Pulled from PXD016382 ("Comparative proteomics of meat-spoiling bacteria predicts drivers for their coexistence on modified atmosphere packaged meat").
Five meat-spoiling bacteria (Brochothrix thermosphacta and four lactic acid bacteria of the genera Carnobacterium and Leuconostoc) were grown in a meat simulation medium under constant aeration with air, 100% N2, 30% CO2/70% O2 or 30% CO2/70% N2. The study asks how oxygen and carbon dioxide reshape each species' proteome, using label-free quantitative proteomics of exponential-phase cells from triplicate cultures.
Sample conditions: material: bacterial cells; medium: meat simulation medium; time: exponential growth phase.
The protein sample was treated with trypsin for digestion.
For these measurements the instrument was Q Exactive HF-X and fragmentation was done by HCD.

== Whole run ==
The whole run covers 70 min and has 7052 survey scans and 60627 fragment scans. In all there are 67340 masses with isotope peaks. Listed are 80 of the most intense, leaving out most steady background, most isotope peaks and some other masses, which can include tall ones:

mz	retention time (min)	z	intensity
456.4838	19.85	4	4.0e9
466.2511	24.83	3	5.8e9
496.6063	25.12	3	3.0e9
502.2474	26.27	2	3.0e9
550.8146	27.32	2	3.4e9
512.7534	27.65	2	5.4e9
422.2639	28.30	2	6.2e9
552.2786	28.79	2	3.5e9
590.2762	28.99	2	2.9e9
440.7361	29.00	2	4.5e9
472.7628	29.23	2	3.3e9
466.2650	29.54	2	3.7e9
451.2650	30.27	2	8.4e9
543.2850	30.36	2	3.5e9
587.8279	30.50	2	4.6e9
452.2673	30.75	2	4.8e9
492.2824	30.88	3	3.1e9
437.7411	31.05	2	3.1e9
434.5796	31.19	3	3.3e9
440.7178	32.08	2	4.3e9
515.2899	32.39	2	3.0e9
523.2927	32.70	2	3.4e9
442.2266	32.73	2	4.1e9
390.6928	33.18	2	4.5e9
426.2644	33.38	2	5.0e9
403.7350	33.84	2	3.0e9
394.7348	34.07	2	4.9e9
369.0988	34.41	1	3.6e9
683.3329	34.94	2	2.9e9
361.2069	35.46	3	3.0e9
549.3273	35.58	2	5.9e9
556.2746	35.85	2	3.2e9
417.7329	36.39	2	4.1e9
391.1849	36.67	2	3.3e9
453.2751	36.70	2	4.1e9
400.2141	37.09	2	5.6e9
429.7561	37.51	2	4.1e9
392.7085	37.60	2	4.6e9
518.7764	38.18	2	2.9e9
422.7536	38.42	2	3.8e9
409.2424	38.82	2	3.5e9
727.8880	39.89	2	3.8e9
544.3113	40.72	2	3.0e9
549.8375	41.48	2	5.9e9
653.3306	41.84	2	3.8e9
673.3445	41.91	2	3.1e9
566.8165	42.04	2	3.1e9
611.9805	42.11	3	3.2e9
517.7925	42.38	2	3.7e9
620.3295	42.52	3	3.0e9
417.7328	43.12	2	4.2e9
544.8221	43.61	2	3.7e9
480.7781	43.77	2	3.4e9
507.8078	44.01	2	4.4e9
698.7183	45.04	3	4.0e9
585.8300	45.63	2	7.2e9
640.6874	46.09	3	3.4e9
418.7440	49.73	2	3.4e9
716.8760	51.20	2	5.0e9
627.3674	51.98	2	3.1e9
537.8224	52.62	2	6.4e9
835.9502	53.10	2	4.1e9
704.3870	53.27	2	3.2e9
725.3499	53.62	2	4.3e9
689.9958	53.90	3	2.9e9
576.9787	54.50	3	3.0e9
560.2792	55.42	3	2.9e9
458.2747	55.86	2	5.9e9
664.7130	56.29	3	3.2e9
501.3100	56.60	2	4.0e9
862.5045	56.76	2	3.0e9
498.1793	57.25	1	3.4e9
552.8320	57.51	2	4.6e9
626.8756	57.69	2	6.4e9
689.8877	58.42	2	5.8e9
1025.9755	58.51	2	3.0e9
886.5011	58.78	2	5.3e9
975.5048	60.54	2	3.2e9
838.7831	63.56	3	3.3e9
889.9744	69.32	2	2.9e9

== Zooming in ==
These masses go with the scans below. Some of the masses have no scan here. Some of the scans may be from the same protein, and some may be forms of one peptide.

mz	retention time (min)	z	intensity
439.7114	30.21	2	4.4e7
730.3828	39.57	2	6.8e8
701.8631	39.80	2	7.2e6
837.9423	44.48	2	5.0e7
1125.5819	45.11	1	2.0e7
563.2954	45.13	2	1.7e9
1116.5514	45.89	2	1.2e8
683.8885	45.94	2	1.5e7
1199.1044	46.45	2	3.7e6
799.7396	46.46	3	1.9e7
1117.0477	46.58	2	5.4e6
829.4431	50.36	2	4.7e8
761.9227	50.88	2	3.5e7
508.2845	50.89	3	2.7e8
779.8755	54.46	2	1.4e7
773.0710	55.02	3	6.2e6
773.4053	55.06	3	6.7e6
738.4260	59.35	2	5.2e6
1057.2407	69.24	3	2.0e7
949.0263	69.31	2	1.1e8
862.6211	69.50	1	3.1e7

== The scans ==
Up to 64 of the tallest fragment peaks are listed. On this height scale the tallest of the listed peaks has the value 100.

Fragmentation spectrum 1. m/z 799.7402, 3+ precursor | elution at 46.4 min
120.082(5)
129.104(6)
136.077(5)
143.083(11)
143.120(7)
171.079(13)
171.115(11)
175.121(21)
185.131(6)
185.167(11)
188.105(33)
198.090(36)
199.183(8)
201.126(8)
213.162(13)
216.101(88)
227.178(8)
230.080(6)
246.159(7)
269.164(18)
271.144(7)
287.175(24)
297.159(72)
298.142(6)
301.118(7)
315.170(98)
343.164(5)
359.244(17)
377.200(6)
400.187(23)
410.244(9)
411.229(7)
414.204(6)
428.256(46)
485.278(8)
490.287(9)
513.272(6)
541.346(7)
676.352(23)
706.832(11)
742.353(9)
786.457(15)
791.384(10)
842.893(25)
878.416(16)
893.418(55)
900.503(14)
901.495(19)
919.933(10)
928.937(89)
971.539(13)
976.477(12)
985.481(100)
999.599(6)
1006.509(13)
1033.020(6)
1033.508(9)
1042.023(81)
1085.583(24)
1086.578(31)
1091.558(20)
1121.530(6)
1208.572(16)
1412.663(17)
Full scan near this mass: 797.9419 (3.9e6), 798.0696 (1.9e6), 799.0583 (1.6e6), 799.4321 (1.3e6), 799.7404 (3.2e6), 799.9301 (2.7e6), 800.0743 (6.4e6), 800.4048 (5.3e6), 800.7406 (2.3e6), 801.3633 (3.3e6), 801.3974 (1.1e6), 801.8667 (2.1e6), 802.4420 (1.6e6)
Rank 1: NTVIIATSNAGFSDKSDGELMAR (prob. 0.99)
From: ATP-dependent Clp protease ATP-binding subunit (KII88_08540, A0AB35G192)
Annotation: 175.121 -> y1; 246.159 -> y2; 377.200 -> y3; 490.287 -> y4; 676.352 -> y6; 791.384 -> y7; 878.416 -> y8; 1006.509 -> y9; 1121.530 -> y10; 1208.572 -> y11; 1412.663 -> y13; 706.832 -> y13 2+; 742.353 -> y14 2+; 842.893 -> y16 2+; 893.418 -> y17 2+; 928.937 -> y18 2+; 985.481 -> y19 2+; 1042.023 -> y20 2+; 1091.558 -> y21 2+; 216.101 -> b2; 315.170 -> b3; 428.256 -> b4; 541.346 -> b5; 919.933 -> y18-H2O 2+; 976.477 -> y19-H2O 2+; 1033.020 -> y20-H2O 2+; 1033.508 -> y20-NH3 2+; 198.090 -> b2-H2O; 297.159 -> b3-H2O; 298.142 -> b3-NH3; 410.244 -> b4-H2O; 411.229 -> b4-NH3; 188.105 -> a2; 287.175 -> a3; 185.131 -> int(IA); 185.167 -> int(VI-CO); 199.183 -> int(II-CO); 201.126 -> int(TV); 213.162 -> int(VI); 227.178 -> int(II); 120.082 -> Imm-F

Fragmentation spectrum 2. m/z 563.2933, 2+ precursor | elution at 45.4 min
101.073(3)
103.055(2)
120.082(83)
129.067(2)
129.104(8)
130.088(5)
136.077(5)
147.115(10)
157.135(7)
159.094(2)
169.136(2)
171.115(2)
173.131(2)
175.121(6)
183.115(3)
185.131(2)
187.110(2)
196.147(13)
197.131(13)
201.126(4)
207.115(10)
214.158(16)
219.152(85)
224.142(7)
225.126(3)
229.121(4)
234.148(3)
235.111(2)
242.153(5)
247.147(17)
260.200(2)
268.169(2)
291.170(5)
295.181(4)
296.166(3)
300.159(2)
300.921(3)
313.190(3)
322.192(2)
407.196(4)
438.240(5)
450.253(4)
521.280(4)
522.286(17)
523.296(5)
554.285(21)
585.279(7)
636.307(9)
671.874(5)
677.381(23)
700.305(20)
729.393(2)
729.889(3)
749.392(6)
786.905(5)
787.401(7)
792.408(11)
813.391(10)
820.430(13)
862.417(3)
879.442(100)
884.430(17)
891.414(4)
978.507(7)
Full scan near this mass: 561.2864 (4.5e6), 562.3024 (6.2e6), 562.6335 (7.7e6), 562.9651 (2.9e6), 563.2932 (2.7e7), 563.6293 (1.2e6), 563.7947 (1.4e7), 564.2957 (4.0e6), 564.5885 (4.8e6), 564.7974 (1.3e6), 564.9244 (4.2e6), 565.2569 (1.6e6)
Rank 1: QLALDM(ox)FGSK (prob. 0.99)
From: ATP-dependent Clp protease ATP-binding subunit (KII88_08540, A0AB35G192)
Annotation: 147.115 -> y1; 234.148 -> y2; 291.170 -> y3; 438.240 -> y4; 585.279 -> y5; 700.305 -> y6; 813.391 -> y7; 407.196 -> y7 2+; 884.430 -> y8; 242.153 -> b2; 313.190 -> b3; 129.104 -> y1-H2O; 130.088 -> y1-NH3; 521.280 -> y5-CH4SO; 636.307 -> y6-CH4SO; 749.392 -> y7-CH4SO; 820.430 -> y8-CH4SO; 224.142 -> b2-H2O; 225.126 -> b2-NH3; 295.181 -> b3-H2O; 296.166 -> b3-NH3; 523.296 -> b5-H2O; 101.073 -> a1; 214.158 -> a2; 554.285 -> parent-H2O 2+; 300.159 -> int(ALD); 120.082 -> Imm-F

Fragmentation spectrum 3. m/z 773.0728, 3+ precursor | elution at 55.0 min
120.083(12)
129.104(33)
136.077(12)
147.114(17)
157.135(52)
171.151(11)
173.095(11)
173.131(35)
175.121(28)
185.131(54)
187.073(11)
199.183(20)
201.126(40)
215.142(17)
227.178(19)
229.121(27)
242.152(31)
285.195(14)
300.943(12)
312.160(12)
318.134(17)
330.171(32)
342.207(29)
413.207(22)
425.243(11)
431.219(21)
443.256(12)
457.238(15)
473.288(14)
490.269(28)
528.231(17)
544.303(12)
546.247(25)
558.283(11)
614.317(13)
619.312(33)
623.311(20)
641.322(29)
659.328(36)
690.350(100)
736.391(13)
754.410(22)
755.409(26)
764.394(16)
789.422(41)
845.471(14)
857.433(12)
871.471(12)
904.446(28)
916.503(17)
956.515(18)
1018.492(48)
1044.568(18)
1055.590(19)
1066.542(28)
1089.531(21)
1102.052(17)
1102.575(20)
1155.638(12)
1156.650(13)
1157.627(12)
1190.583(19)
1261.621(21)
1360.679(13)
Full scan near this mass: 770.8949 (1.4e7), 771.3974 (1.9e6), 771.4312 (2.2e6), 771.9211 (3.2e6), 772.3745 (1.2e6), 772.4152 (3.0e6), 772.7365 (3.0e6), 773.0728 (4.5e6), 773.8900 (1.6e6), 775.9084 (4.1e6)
Rank 1: IAGADEATKVVATANDVAESVER as its M+1 isotope (prob. 0.99)
From: ATP-dependent Clp protease ATP-binding subunit (KII88_08540, A0AB35G192)
Annotation: 175.121 -> y1; 490.269 -> y4; 619.312 -> y5; 690.350 -> y6; 789.422 -> y7; 904.446 -> y8; 1018.492 -> y9; 1089.531 -> y10; 1190.583 -> y11; 1261.621 -> y12; 1360.679 -> y13; 1066.542 -> y21 2+; 1102.052 -> y22 2+; 185.131 -> b2; 242.152 -> b3; 956.515 -> b10; 1055.590 -> b11; 764.394 -> b16 2+; 871.471 -> y17-H2O 2+; 157.135 -> a2; 173.095 -> int(AT); 187.073 -> int(AD); 201.126 -> int(VE-CO); 229.121 -> int(VE)

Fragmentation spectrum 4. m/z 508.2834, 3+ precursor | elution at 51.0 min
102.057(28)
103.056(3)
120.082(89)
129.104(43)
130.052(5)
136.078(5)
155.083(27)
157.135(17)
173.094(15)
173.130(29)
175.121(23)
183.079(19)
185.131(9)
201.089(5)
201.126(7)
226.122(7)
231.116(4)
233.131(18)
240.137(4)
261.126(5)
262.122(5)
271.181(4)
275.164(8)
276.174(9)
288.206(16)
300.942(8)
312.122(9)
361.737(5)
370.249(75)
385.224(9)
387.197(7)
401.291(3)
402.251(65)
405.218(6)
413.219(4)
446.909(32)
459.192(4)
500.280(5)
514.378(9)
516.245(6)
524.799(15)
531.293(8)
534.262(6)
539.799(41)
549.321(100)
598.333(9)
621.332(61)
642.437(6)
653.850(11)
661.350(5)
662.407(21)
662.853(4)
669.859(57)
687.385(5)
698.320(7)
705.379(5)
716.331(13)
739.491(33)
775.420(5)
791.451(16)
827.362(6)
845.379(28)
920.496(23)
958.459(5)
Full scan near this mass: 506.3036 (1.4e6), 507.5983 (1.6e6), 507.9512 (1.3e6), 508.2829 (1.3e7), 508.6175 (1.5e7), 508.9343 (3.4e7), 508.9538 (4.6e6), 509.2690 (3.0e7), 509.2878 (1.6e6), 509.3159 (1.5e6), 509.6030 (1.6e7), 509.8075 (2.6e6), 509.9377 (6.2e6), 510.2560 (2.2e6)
Rank 1: LAPYFRPEFLNR (prob. 0.95); or LAPYFRPEFNLR (prob. 0.05)
Two adjacent residues could be the other way round.
From: ATP-dependent Clp protease ATP-binding subunit (KII88_08540, A0AB35G192)
Annotation for the leading candidate: 175.121 -> y1; 402.251 -> y3; 549.321 -> y4; 275.164 -> y4 2+; 775.420 -> y6; 539.799 -> y8 2+; 621.332 -> y9 2+; 669.859 -> y10 2+; 446.909 -> y10 3+; 705.379 -> y11 2+; 185.131 -> b2; 385.224 -> y3-NH3; 661.350 -> y10-NH3 2+; 157.135 -> a2; 233.131 -> int(PY-CO); 261.126 -> int(PY); 102.057 -> Imm-E; 120.082 -> Imm-F; 136.078 -> Imm-Y

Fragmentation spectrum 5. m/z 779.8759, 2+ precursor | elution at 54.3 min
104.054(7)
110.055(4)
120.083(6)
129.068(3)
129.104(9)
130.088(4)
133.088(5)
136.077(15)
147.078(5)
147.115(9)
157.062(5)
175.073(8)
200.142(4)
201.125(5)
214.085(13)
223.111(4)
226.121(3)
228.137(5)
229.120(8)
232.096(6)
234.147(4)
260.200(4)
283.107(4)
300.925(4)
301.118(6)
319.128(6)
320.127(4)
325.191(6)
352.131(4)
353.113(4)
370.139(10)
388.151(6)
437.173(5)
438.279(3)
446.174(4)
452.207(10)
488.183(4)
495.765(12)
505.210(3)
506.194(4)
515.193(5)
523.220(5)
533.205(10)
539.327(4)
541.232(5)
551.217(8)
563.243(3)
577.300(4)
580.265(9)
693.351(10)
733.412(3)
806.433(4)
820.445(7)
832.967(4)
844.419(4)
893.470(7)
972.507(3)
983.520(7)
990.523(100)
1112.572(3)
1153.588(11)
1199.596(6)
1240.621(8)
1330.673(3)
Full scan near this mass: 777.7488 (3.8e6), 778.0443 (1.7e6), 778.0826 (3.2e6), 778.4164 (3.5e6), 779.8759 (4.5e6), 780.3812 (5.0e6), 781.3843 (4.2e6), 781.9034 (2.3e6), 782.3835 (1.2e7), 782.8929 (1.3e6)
Rank 1: LDMSEYSDLTAVSK (prob. 0.99)
From: ATP-dependent Clp protease ATP-binding subunit (KII88_08540, A0AB35G192)
Annotation: 147.115 -> y1; 234.147 -> y2; 733.412 -> y7; 820.445 -> y8; 983.520 -> y9; 1112.572 -> y10; 1199.596 -> y11; 229.120 -> b2; 129.104 -> y1-H2O; 130.088 -> y1-NH3; 201.125 -> a2; 104.054 -> Imm-M; 136.077 -> Imm-Y

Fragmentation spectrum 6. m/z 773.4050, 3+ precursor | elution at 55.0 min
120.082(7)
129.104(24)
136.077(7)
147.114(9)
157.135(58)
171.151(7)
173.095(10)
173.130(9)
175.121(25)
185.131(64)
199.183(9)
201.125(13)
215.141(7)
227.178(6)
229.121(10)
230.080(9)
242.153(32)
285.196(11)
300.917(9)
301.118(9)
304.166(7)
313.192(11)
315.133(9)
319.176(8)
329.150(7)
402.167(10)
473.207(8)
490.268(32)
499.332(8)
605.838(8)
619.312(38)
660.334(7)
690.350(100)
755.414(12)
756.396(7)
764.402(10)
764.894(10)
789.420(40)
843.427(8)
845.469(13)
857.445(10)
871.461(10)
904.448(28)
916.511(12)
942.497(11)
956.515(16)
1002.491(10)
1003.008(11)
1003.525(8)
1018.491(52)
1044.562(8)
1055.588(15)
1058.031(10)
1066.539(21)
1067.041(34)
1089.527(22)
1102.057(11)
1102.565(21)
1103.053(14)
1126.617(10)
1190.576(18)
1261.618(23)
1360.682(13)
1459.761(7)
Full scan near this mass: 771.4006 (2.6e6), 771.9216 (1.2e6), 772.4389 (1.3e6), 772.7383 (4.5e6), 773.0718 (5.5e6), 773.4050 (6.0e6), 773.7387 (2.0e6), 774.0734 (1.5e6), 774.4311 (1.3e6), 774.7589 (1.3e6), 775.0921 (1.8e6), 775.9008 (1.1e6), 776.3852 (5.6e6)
Rank 1: IAGADEATKVVATANDVAESVER as its M+2 isotope (prob. 0.99)
From: ATP-dependent Clp protease ATP-binding subunit (KII88_08540, A0AB35G192)
Annotation: 175.121 -> y1; 304.166 -> y2; 490.268 -> y4; 619.312 -> y5; 690.350 -> y6; 789.420 -> y7; 904.448 -> y8; 1018.491 -> y9; 1089.527 -> y10; 1190.576 -> y11; 1261.618 -> y12; 1360.682 -> y13; 1459.761 -> y14; 1066.539 -> y21 2+; 1102.057 -> y22 2+; 185.131 -> b2; 242.153 -> b3; 313.192 -> b4; 857.445 -> b9; 956.515 -> b10; 1055.588 -> b11; 1126.617 -> b12; 764.402 -> b16 2+; 871.461 -> y17-H2O 2+; 1058.031 -> y21-NH3 2+; 157.135 -> a2; 285.196 -> a4; 173.095 -> int(AT); 201.125 -> int(VE-CO); 229.121 -> int(VE); 230.080 -> int(ND); 301.118 -> int(AND); 315.133 -> int(AGAD); 329.150 -> int(NDV); 402.167 -> int(TAND); 1067.041 -> y21 2+ 13C; 1102.565 -> y22 2+ 13C

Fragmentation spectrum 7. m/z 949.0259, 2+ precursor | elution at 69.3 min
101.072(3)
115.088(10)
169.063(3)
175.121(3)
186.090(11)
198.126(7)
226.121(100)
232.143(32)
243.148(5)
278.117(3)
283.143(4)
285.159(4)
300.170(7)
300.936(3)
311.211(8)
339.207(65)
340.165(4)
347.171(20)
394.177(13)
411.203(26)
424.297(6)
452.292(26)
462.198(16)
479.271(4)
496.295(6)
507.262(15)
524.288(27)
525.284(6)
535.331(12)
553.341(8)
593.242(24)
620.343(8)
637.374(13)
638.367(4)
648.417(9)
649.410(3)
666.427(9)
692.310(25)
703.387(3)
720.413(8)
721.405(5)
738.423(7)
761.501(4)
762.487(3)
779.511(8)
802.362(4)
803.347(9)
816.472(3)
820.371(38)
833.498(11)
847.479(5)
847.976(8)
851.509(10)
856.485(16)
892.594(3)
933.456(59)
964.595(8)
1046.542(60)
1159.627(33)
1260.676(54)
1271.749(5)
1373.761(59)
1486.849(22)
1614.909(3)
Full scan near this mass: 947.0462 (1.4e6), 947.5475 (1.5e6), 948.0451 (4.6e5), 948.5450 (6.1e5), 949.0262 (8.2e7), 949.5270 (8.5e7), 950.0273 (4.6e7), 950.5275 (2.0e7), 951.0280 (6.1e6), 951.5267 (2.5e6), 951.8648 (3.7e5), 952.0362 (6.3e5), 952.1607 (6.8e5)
Rank 1: ANPQILTLLLQVMDDGR (prob. 0.99)
From: ATP-dependent Clp protease ATP-binding subunit (KII88_08540, A0AB35G192)
Annotation: 175.121 -> y1; 232.143 -> y2; 347.171 -> y3; 462.198 -> y4; 593.242 -> y5; 692.310 -> y6; 820.371 -> y7; 933.456 -> y8; 1046.542 -> y9; 1159.627 -> y10; 1260.676 -> y11; 1373.761 -> y12; 1486.849 -> y13; 1614.909 -> y14; 856.485 -> y15 2+; 186.090 -> b2; 283.143 -> b3; 411.203 -> b4; 524.288 -> b5; 637.374 -> b6; 738.423 -> b7; 851.509 -> b8; 964.595 -> b9; 802.362 -> y7-H2O; 803.347 -> y7-NH3; 847.479 -> y15-H2O 2+; 847.976 -> y15-NH3 2+; 169.063 -> b2-NH3; 394.177 -> b4-NH3; 507.262 -> b5-NH3; 620.343 -> b6-NH3; 720.413 -> b7-H2O; 833.498 -> b8-H2O; 496.295 -> a5; 198.126 -> int(PQ-CO); 226.121 -> int(PQ); 339.207 -> int(PQI); 340.165 -> int(NPQ); 452.292 -> int(PQIL); 553.341 -> int(PQILT); 666.427 -> int(PQILTL); 101.072 -> Imm-Q

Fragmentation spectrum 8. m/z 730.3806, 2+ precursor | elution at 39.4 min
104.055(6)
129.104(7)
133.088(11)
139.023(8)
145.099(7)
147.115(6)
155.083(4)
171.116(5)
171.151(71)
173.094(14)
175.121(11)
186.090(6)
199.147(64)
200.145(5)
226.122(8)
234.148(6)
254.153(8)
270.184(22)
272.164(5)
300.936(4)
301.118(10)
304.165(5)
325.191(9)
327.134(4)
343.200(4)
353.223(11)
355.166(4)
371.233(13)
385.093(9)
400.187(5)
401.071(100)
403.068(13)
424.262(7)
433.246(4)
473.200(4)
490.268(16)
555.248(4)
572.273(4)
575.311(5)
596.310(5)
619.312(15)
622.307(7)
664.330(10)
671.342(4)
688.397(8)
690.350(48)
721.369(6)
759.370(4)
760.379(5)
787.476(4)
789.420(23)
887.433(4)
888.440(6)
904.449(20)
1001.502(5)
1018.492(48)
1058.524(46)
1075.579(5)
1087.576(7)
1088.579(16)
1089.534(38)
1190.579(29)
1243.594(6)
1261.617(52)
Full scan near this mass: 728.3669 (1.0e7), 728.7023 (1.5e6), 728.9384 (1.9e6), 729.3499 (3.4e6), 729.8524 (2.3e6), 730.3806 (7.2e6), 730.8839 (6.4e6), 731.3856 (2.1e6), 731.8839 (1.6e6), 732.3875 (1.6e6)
Rank 1: VVATANDVAESVER (prob. 0.99)
From: ATP-dependent Clp protease ATP-binding subunit (KII88_08540, A0AB35G192)
Annotation: 175.121 -> y1; 304.165 -> y2; 490.268 -> y4; 619.312 -> y5; 690.350 -> y6; 789.420 -> y7; 904.449 -> y8; 1018.492 -> y9; 1089.534 -> y10; 1190.579 -> y11; 1261.617 -> y12; 199.147 -> b2; 270.184 -> b3; 371.233 -> b4; 671.342 -> b7; 622.307 -> y12-H2O 2+; 353.223 -> b4-H2O; 424.262 -> b5-H2O; 171.151 -> a2; 145.099 -> int(AT-CO); 155.083 -> int(AT-H2O); 171.116 -> int(VA); 173.094 -> int(AT); 186.090 -> int(AN); 254.153 -> int(VAT-H2O); 272.164 -> int(VAT); 301.118 -> int(AND); 343.200 -> int(VATA); 400.187 -> int(ANDV)

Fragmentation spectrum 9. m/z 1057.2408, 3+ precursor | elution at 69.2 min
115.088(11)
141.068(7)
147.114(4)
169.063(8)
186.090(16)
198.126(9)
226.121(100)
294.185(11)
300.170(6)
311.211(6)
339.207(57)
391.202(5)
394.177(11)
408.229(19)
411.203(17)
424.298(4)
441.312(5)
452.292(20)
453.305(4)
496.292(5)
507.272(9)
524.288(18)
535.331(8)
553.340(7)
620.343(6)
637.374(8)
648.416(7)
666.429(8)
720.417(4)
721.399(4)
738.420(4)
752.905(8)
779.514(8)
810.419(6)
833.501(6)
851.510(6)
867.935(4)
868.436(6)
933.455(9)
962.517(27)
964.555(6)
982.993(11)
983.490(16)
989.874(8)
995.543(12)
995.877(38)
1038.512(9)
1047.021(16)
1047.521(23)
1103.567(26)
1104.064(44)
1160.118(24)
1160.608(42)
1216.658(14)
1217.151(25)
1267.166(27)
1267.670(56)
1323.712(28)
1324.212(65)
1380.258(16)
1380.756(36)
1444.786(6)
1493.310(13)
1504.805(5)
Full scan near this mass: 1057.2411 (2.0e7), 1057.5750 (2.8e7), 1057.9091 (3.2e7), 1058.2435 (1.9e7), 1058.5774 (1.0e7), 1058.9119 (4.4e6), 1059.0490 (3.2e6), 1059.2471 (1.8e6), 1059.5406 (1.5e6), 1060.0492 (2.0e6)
Relative to scan 7, the neutral mass is about 1272.66 Da heavier. Recurring here: that scan's b2, b4, b5, b6, b7 and b8. Shifted by that mass: scan 7's y2 to 1504.805 (y14 here).
Rank 1: ANPQILTLLLQVMDDGRLTDGQGNVVNFK (prob. 0.99)
From: ATP-dependent Clp protease ATP-binding subunit (KII88_08540, A0AB35G192)
Annotation: 147.114 -> y1; 294.185 -> y2; 408.229 -> y3; 720.417 -> y6; 962.517 -> y9; 1504.805 -> y14; 752.905 -> y14 2+; 810.419 -> y15 2+; 867.935 -> y16 2+; 933.455 -> y17 2+; 982.993 -> y18 2+; 1047.021 -> y19 2+; 1103.567 -> y20 2+; 1216.658 -> y22 2+; 1267.166 -> y23 2+; 1323.712 -> y24 2+; 1380.258 -> y25 2+; 995.543 -> y27 3+; 186.090 -> b2; 411.203 -> b4; 524.288 -> b5; 637.374 -> b6; 738.420 -> b7; 851.510 -> b8; 391.202 -> y3-NH3; 1038.512 -> y19-NH3 2+; 169.063 -> b2-NH3; 394.177 -> b4-NH3; 620.343 -> b6-NH3; 721.399 -> b7-NH3; 833.501 -> b8-H2O; 1217.151 -> b23-NH3 2+; 496.292 -> a5; 339.207 -> int(PQI); 441.312 -> int(ILTL); 452.292 -> int(PQIL); 553.340 -> int(PQILT); 666.429 -> int(PQILTL); 868.436 -> y16 2+ 13C; 983.490 -> y18 2+ 13C; 995.877 -> y27 3+ 13C; 1047.521 -> y19 2+ 13C; 1104.064 -> y20 2+ 13C; 1267.670 -> y23 2+ 13C; 1324.212 -> y24 2+ 13C; 1380.756 -> y25 2+ 13C

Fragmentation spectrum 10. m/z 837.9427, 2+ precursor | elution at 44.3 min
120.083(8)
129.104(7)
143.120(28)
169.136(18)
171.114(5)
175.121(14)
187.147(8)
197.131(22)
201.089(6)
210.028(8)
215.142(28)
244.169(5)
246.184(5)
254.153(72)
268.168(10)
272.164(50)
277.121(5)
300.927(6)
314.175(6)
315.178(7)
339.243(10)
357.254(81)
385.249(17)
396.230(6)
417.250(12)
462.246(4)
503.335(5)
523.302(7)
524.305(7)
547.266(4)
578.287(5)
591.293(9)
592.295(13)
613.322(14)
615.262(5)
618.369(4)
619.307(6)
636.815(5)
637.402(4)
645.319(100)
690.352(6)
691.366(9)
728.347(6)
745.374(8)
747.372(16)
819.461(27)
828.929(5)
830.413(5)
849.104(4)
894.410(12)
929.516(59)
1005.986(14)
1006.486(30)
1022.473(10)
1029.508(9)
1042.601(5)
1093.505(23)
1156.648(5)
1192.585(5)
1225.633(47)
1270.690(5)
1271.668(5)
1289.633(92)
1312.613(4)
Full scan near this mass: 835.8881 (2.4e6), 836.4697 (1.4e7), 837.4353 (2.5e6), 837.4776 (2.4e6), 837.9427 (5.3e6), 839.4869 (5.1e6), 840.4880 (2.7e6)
Rank 1: LTGIPVAQM(ox)GASDIER as its M+1 isotope (prob. 0.99)
From: ATP-dependent Clp protease ATP-binding subunit (KII88_08540, A0AB35G192)
Annotation: 175.121 -> y1; 417.250 -> y3; 619.307 -> y5; 690.352 -> y6; 747.372 -> y7; 894.410 -> y8; 1022.473 -> y9; 1093.505 -> y10; 1192.585 -> y11; 1289.633 -> y12; 645.319 -> y12 2+; 215.142 -> b2; 272.164 -> b3; 385.249 -> b4; 830.413 -> y8-CH4SO; 1029.508 -> y10-CH4SO; 1225.633 -> y12-CH4SO; 613.322 -> y12-CH4SO 2+; 197.131 -> b2-H2O; 254.153 -> b3-H2O; 187.147 -> a2; 244.169 -> a3; 357.254 -> a4; 828.929 -> parent-NH3 2+; 143.120 -> int(GI-CO); 171.114 -> int(GI); 268.168 -> int(GIP); 396.230 -> int(PVAQ)

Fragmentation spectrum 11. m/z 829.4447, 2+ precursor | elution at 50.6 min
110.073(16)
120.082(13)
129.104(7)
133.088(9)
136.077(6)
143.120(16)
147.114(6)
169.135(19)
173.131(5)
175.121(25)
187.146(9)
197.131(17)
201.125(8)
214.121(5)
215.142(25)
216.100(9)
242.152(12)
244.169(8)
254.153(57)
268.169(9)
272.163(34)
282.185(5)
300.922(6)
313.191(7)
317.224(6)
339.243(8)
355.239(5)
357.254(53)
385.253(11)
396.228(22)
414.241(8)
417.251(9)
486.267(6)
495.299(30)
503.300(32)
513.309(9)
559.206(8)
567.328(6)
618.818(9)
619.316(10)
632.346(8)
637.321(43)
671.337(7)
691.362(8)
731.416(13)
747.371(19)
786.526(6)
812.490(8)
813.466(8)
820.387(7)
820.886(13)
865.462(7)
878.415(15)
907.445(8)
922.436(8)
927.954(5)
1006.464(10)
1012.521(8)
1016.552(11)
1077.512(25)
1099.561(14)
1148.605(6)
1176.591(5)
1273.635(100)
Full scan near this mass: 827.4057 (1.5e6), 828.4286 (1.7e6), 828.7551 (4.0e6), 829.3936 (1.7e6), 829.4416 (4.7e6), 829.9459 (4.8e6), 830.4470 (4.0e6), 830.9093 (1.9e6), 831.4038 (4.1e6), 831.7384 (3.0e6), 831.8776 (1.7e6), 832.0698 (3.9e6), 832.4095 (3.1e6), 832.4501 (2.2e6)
Rank 1: LTGIPVAQMGASDIER (prob. 0.99)
From: ATP-dependent Clp protease ATP-binding subunit (KII88_08540, A0AB35G192)
Annotation: 175.121 -> y1; 417.251 -> y3; 619.316 -> y5; 747.371 -> y7; 878.415 -> y8; 1077.512 -> y10; 1176.591 -> y11; 1273.635 -> y12; 637.321 -> y12 2+; 215.142 -> b2; 272.163 -> b3; 385.253 -> b4; 197.131 -> b2-H2O; 254.153 -> b3-H2O; 187.146 -> a2; 244.169 -> a3; 357.254 -> a4; 216.100 -> int(GAS); 268.169 -> int(GIP); 396.228 -> int(PVAQ)

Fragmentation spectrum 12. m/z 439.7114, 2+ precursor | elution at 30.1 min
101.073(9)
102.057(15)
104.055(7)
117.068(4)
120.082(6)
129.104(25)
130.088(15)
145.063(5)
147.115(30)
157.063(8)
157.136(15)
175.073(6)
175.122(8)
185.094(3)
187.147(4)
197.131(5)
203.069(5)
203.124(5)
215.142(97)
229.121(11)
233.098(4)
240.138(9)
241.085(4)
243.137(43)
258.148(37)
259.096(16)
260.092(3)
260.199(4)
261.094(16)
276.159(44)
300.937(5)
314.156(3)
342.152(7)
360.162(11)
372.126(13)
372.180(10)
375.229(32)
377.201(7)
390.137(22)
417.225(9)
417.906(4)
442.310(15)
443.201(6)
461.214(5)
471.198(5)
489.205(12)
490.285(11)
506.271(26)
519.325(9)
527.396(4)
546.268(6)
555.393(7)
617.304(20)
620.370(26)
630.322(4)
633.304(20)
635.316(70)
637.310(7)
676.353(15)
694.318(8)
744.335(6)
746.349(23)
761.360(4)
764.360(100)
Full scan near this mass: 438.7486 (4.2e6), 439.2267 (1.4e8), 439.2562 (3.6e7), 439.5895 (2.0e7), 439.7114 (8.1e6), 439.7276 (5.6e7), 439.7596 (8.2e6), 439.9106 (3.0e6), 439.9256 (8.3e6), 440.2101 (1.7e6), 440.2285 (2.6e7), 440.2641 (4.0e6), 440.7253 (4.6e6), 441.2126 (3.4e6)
Against scan 1, the neutral mass is about 1518.79 Da lighter. Recurring here: that scan's y1, y3, y4 and y6.
Rank 1: SDGELMAR (prob. 0.90)
From: ATP-dependent Clp protease ATP-binding subunit (KII88_08540, A0AB35G192)
Annotation: 175.122 -> y1; 377.201 -> y3; 490.285 -> y4; 676.353 -> y6; 203.069 -> b2; 260.092 -> b3; 175.073 -> a2; 102.057 -> Imm-E; 104.055 -> Imm-M

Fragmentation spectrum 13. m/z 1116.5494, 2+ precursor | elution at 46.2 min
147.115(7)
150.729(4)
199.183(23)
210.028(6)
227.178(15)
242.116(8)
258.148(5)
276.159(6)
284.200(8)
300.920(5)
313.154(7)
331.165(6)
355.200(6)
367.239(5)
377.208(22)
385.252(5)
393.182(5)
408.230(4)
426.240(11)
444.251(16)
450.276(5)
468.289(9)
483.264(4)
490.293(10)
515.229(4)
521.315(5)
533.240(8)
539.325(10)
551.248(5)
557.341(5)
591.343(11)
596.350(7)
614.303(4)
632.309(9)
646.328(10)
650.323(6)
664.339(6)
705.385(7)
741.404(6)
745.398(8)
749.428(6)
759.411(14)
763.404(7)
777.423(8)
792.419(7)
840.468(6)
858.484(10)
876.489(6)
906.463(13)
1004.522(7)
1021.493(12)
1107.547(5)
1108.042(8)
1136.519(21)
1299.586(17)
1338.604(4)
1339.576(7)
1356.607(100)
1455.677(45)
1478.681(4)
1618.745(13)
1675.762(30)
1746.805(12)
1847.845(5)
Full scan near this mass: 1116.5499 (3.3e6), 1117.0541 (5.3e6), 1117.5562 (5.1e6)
Rank 1: LIGTTAGYVGYDDNSNTLTEK (prob. 0.99)
From: ATP-dependent Clp protease ATP-binding subunit (KII88_08540, A0AB35G192)
Annotation: 147.115 -> y1; 276.159 -> y2; 377.208 -> y3; 490.293 -> y4; 591.343 -> y5; 705.385 -> y6; 792.419 -> y7; 906.463 -> y8; 1021.493 -> y9; 1136.519 -> y10; 1299.586 -> y11; 1356.607 -> y12; 1455.677 -> y13; 1618.745 -> y14; 1675.762 -> y15; 1746.805 -> y16; 1847.845 -> y17; 227.178 -> b2; 284.200 -> b3; 385.252 -> b4; 557.341 -> b6; 777.423 -> b8; 876.489 -> b9; 258.148 -> y2-H2O; 1338.604 -> y12-H2O; 1339.576 -> y12-NH3; 367.239 -> b4-H2O; 468.289 -> b5-H2O; 539.325 -> b6-H2O; 596.350 -> b7-H2O; 759.411 -> b8-H2O; 858.484 -> b9-H2O; 199.183 -> a2; 749.428 -> a8; 1107.547 -> parent-H2O 2+; 1108.042 -> parent-NH3 2+; 331.165 -> int(GTTA); 393.182 -> int(TAGY)

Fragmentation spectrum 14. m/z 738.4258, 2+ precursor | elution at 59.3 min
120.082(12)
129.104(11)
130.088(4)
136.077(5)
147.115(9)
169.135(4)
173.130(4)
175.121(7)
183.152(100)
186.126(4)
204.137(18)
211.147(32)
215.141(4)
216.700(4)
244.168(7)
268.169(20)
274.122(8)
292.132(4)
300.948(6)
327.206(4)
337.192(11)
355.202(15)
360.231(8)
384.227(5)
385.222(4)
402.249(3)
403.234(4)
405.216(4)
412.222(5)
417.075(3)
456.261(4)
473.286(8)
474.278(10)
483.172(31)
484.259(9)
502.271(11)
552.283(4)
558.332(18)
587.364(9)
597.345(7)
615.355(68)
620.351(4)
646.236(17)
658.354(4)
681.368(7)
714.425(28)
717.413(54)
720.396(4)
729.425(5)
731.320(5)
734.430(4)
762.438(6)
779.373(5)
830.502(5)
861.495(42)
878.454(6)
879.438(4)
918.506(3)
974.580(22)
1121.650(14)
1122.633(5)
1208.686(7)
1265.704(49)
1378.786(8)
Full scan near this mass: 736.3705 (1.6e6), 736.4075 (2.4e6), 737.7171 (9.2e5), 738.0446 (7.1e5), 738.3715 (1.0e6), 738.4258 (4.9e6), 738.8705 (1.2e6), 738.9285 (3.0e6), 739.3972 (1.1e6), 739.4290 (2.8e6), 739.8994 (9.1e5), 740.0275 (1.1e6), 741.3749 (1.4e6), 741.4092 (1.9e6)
Rank 1: PIGSFLFVGPTGVGK (prob. 0.99)
From: ATP-dependent Clp protease ATP-binding subunit (KII88_08540, A0AB35G192)
Annotation: 147.115 -> y1; 204.137 -> y2; 360.231 -> y4; 558.332 -> y6; 714.425 -> y8; 974.580 -> y10; 1121.650 -> y11; 1208.686 -> y12; 1265.704 -> y13; 1378.786 -> y14; 211.147 -> b2; 268.169 -> b3; 355.202 -> b4; 502.271 -> b5; 615.355 -> b6; 861.495 -> b8; 129.104 -> y1-H2O; 130.088 -> y1-NH3; 186.126 -> y2-H2O; 337.192 -> b4-H2O; 484.259 -> b5-H2O; 597.345 -> b6-H2O; 183.152 -> a2; 327.206 -> a4; 474.278 -> a5; 587.364 -> a6; 729.425 -> parent-H2O 2+; 274.122 -> int(GSF-H2O); 292.132 -> int(GSF); 405.216 -> int(IGSF); 412.222 -> int(PTGVG); 120.082 -> Imm-F

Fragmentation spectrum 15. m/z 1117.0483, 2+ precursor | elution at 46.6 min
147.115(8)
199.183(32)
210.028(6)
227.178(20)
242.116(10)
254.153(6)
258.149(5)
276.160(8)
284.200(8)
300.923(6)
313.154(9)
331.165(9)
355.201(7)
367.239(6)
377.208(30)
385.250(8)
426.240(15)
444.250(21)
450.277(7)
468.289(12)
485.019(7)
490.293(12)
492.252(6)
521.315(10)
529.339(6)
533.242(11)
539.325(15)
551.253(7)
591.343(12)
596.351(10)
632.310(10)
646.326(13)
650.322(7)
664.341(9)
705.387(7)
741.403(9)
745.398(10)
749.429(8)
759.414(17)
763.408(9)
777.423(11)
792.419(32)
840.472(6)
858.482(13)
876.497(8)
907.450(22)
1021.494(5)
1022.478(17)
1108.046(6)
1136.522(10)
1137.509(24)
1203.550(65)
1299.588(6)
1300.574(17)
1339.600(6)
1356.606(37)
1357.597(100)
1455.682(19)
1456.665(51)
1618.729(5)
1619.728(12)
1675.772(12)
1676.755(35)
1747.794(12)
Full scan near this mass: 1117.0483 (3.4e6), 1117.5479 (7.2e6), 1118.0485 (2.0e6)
Compared with scan 13, this peptide measures about 1.00 Da heavier. Shared peaks include that scan's b9, y1, y2, y3, y4, y5, y6 and y7. Moved by the same mass: that scan's y8 to 907.450, y9 to 1022.478, y10 to 1137.509, y11 to 1300.574, y12 to 1357.597.
Rank 1: LIGTTAGYVGYDDN(deam)SNTLTEK (prob. 0.99)
From: ATP-dependent Clp protease ATP-binding subunit (KII88_08540, A0AB35G192)
Annotation: 147.115 -> y1; 276.160 -> y2; 377.208 -> y3; 490.293 -> y4; 591.343 -> y5; 705.387 -> y6; 792.419 -> y7; 907.450 -> y8; 1022.478 -> y9; 1137.509 -> y10; 1300.574 -> y11; 1357.597 -> y12; 1456.665 -> y13; 1619.728 -> y14; 1676.755 -> y15; 1747.794 -> y16; 227.178 -> b2; 284.200 -> b3; 385.250 -> b4; 777.423 -> b8; 876.497 -> b9; 258.149 -> y2-H2O; 367.239 -> b4-H2O; 468.289 -> b5-H2O; 539.325 -> b6-H2O; 596.351 -> b7-H2O; 759.414 -> b8-H2O; 858.482 -> b9-H2O; 199.183 -> a2; 749.429 -> a8; 1108.046 -> parent-H2O 2+; 331.165 -> int(GTTA)

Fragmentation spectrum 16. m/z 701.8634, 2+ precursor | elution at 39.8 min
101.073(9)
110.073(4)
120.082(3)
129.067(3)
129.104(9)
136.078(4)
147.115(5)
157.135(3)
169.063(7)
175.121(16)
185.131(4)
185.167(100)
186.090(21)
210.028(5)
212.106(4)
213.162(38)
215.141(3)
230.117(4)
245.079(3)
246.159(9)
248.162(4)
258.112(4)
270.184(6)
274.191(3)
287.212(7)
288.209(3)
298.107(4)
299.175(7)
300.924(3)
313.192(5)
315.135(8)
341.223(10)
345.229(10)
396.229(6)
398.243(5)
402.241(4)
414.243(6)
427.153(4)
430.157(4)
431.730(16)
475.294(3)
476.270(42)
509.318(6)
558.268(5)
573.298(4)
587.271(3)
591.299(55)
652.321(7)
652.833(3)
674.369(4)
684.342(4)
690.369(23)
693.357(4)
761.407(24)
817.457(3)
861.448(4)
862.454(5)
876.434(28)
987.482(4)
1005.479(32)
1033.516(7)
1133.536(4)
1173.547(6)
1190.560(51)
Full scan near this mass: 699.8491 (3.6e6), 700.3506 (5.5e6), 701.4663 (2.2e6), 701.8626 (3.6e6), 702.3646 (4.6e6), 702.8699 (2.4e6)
Rank 1: VIGQEDAVN(deam)MVAR (prob. 0.99)
From: ATP-dependent Clp protease ATP-binding subunit (KII88_08540, A0AB35G192)
Annotation: 175.121 -> y1; 246.159 -> y2; 345.229 -> y3; 476.270 -> y4; 591.299 -> y5; 690.369 -> y6; 761.407 -> y7; 876.434 -> y8; 1005.479 -> y9; 1133.536 -> y10; 1190.560 -> y11; 652.321 -> y12 2+; 213.162 -> b2; 270.184 -> b3; 398.243 -> b4; 558.268 -> y10-H2O 2+; 587.271 -> y11-NH3 2+; 185.167 -> a2; 186.090 -> int(GQ); 230.117 -> int(QE-CO); 245.079 -> int(ED); 258.112 -> int(QE); 299.175 -> int(IGQ); 315.135 -> int(GQE); 101.073 -> Imm-Q

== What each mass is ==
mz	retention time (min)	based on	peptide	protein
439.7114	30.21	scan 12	SDGELMAR	ATP-dependent Clp protease ATP-binding subunit (A0AB35G192)
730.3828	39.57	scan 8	VVATANDVAESVER	ATP-dependent Clp protease ATP-binding subunit (A0AB35G192)
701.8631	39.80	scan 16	VIGQEDAVN(deam)MVAR	ATP-dependent Clp protease ATP-binding subunit (A0AB35G192)
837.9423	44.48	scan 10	LTGIPVAQM(ox)GASDIER as its M+1 isotope	ATP-dependent Clp protease ATP-binding subunit (A0AB35G192)
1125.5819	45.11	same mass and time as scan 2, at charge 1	QLALDM(ox)FGSK	ATP-dependent Clp protease ATP-binding subunit (A0AB35G192)
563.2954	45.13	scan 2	QLALDM(ox)FGSK	ATP-dependent Clp protease ATP-binding subunit (A0AB35G192)
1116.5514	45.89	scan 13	LIGTTAGYVGYDDNSNTLTEK	ATP-dependent Clp protease ATP-binding subunit (A0AB35G192)
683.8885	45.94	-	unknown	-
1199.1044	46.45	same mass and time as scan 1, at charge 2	NTVIIATSNAGFSDKSDGELMAR	ATP-dependent Clp protease ATP-binding subunit (A0AB35G192)
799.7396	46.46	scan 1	NTVIIATSNAGFSDKSDGELMAR	ATP-dependent Clp protease ATP-binding subunit (A0AB35G192)
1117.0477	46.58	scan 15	LIGTTAGYVGYDDN(deam)SNTLTEK	ATP-dependent Clp protease ATP-binding subunit (A0AB35G192)
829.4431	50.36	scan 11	LTGIPVAQMGASDIER	ATP-dependent Clp protease ATP-binding subunit (A0AB35G192)
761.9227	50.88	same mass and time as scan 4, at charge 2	LAPYFRPEFLNR	ATP-dependent Clp protease ATP-binding subunit (A0AB35G192)
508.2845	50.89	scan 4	LAPYFRPEFLNR	ATP-dependent Clp protease ATP-binding subunit (A0AB35G192)
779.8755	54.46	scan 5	LDMSEYSDLTAVSK	ATP-dependent Clp protease ATP-binding subunit (A0AB35G192)
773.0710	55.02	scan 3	IAGADEATKVVATANDVAESVER as its M+1 isotope	ATP-dependent Clp protease ATP-binding subunit (A0AB35G192)
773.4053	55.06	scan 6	IAGADEATKVVATANDVAESVER as its M+2 isotope	ATP-dependent Clp protease ATP-binding subunit (A0AB35G192)
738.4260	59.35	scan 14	PIGSFLFVGPTGVGK	ATP-dependent Clp protease ATP-binding subunit (A0AB35G192)
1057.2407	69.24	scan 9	ANPQILTLLLQVMDDGRLTDGQGNVVNFK	ATP-dependent Clp protease ATP-binding subunit (A0AB35G192)
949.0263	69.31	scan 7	ANPQILTLLLQVMDDGR	ATP-dependent Clp protease ATP-binding subunit (A0AB35G192)
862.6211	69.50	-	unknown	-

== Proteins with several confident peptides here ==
- Scans 1, 2, 3, 4, 5, 6, 7, 8, 9, 10, 11, 12, 13, 14, 15 and 16: 13 peptides of ATP-dependent Clp protease ATP-binding subunit (KII88_08540, A0AB35G192). These scans cover residues 378-416, 428-440, 455-469, 475-484, 490-524 and 541-604 of its 707 residues.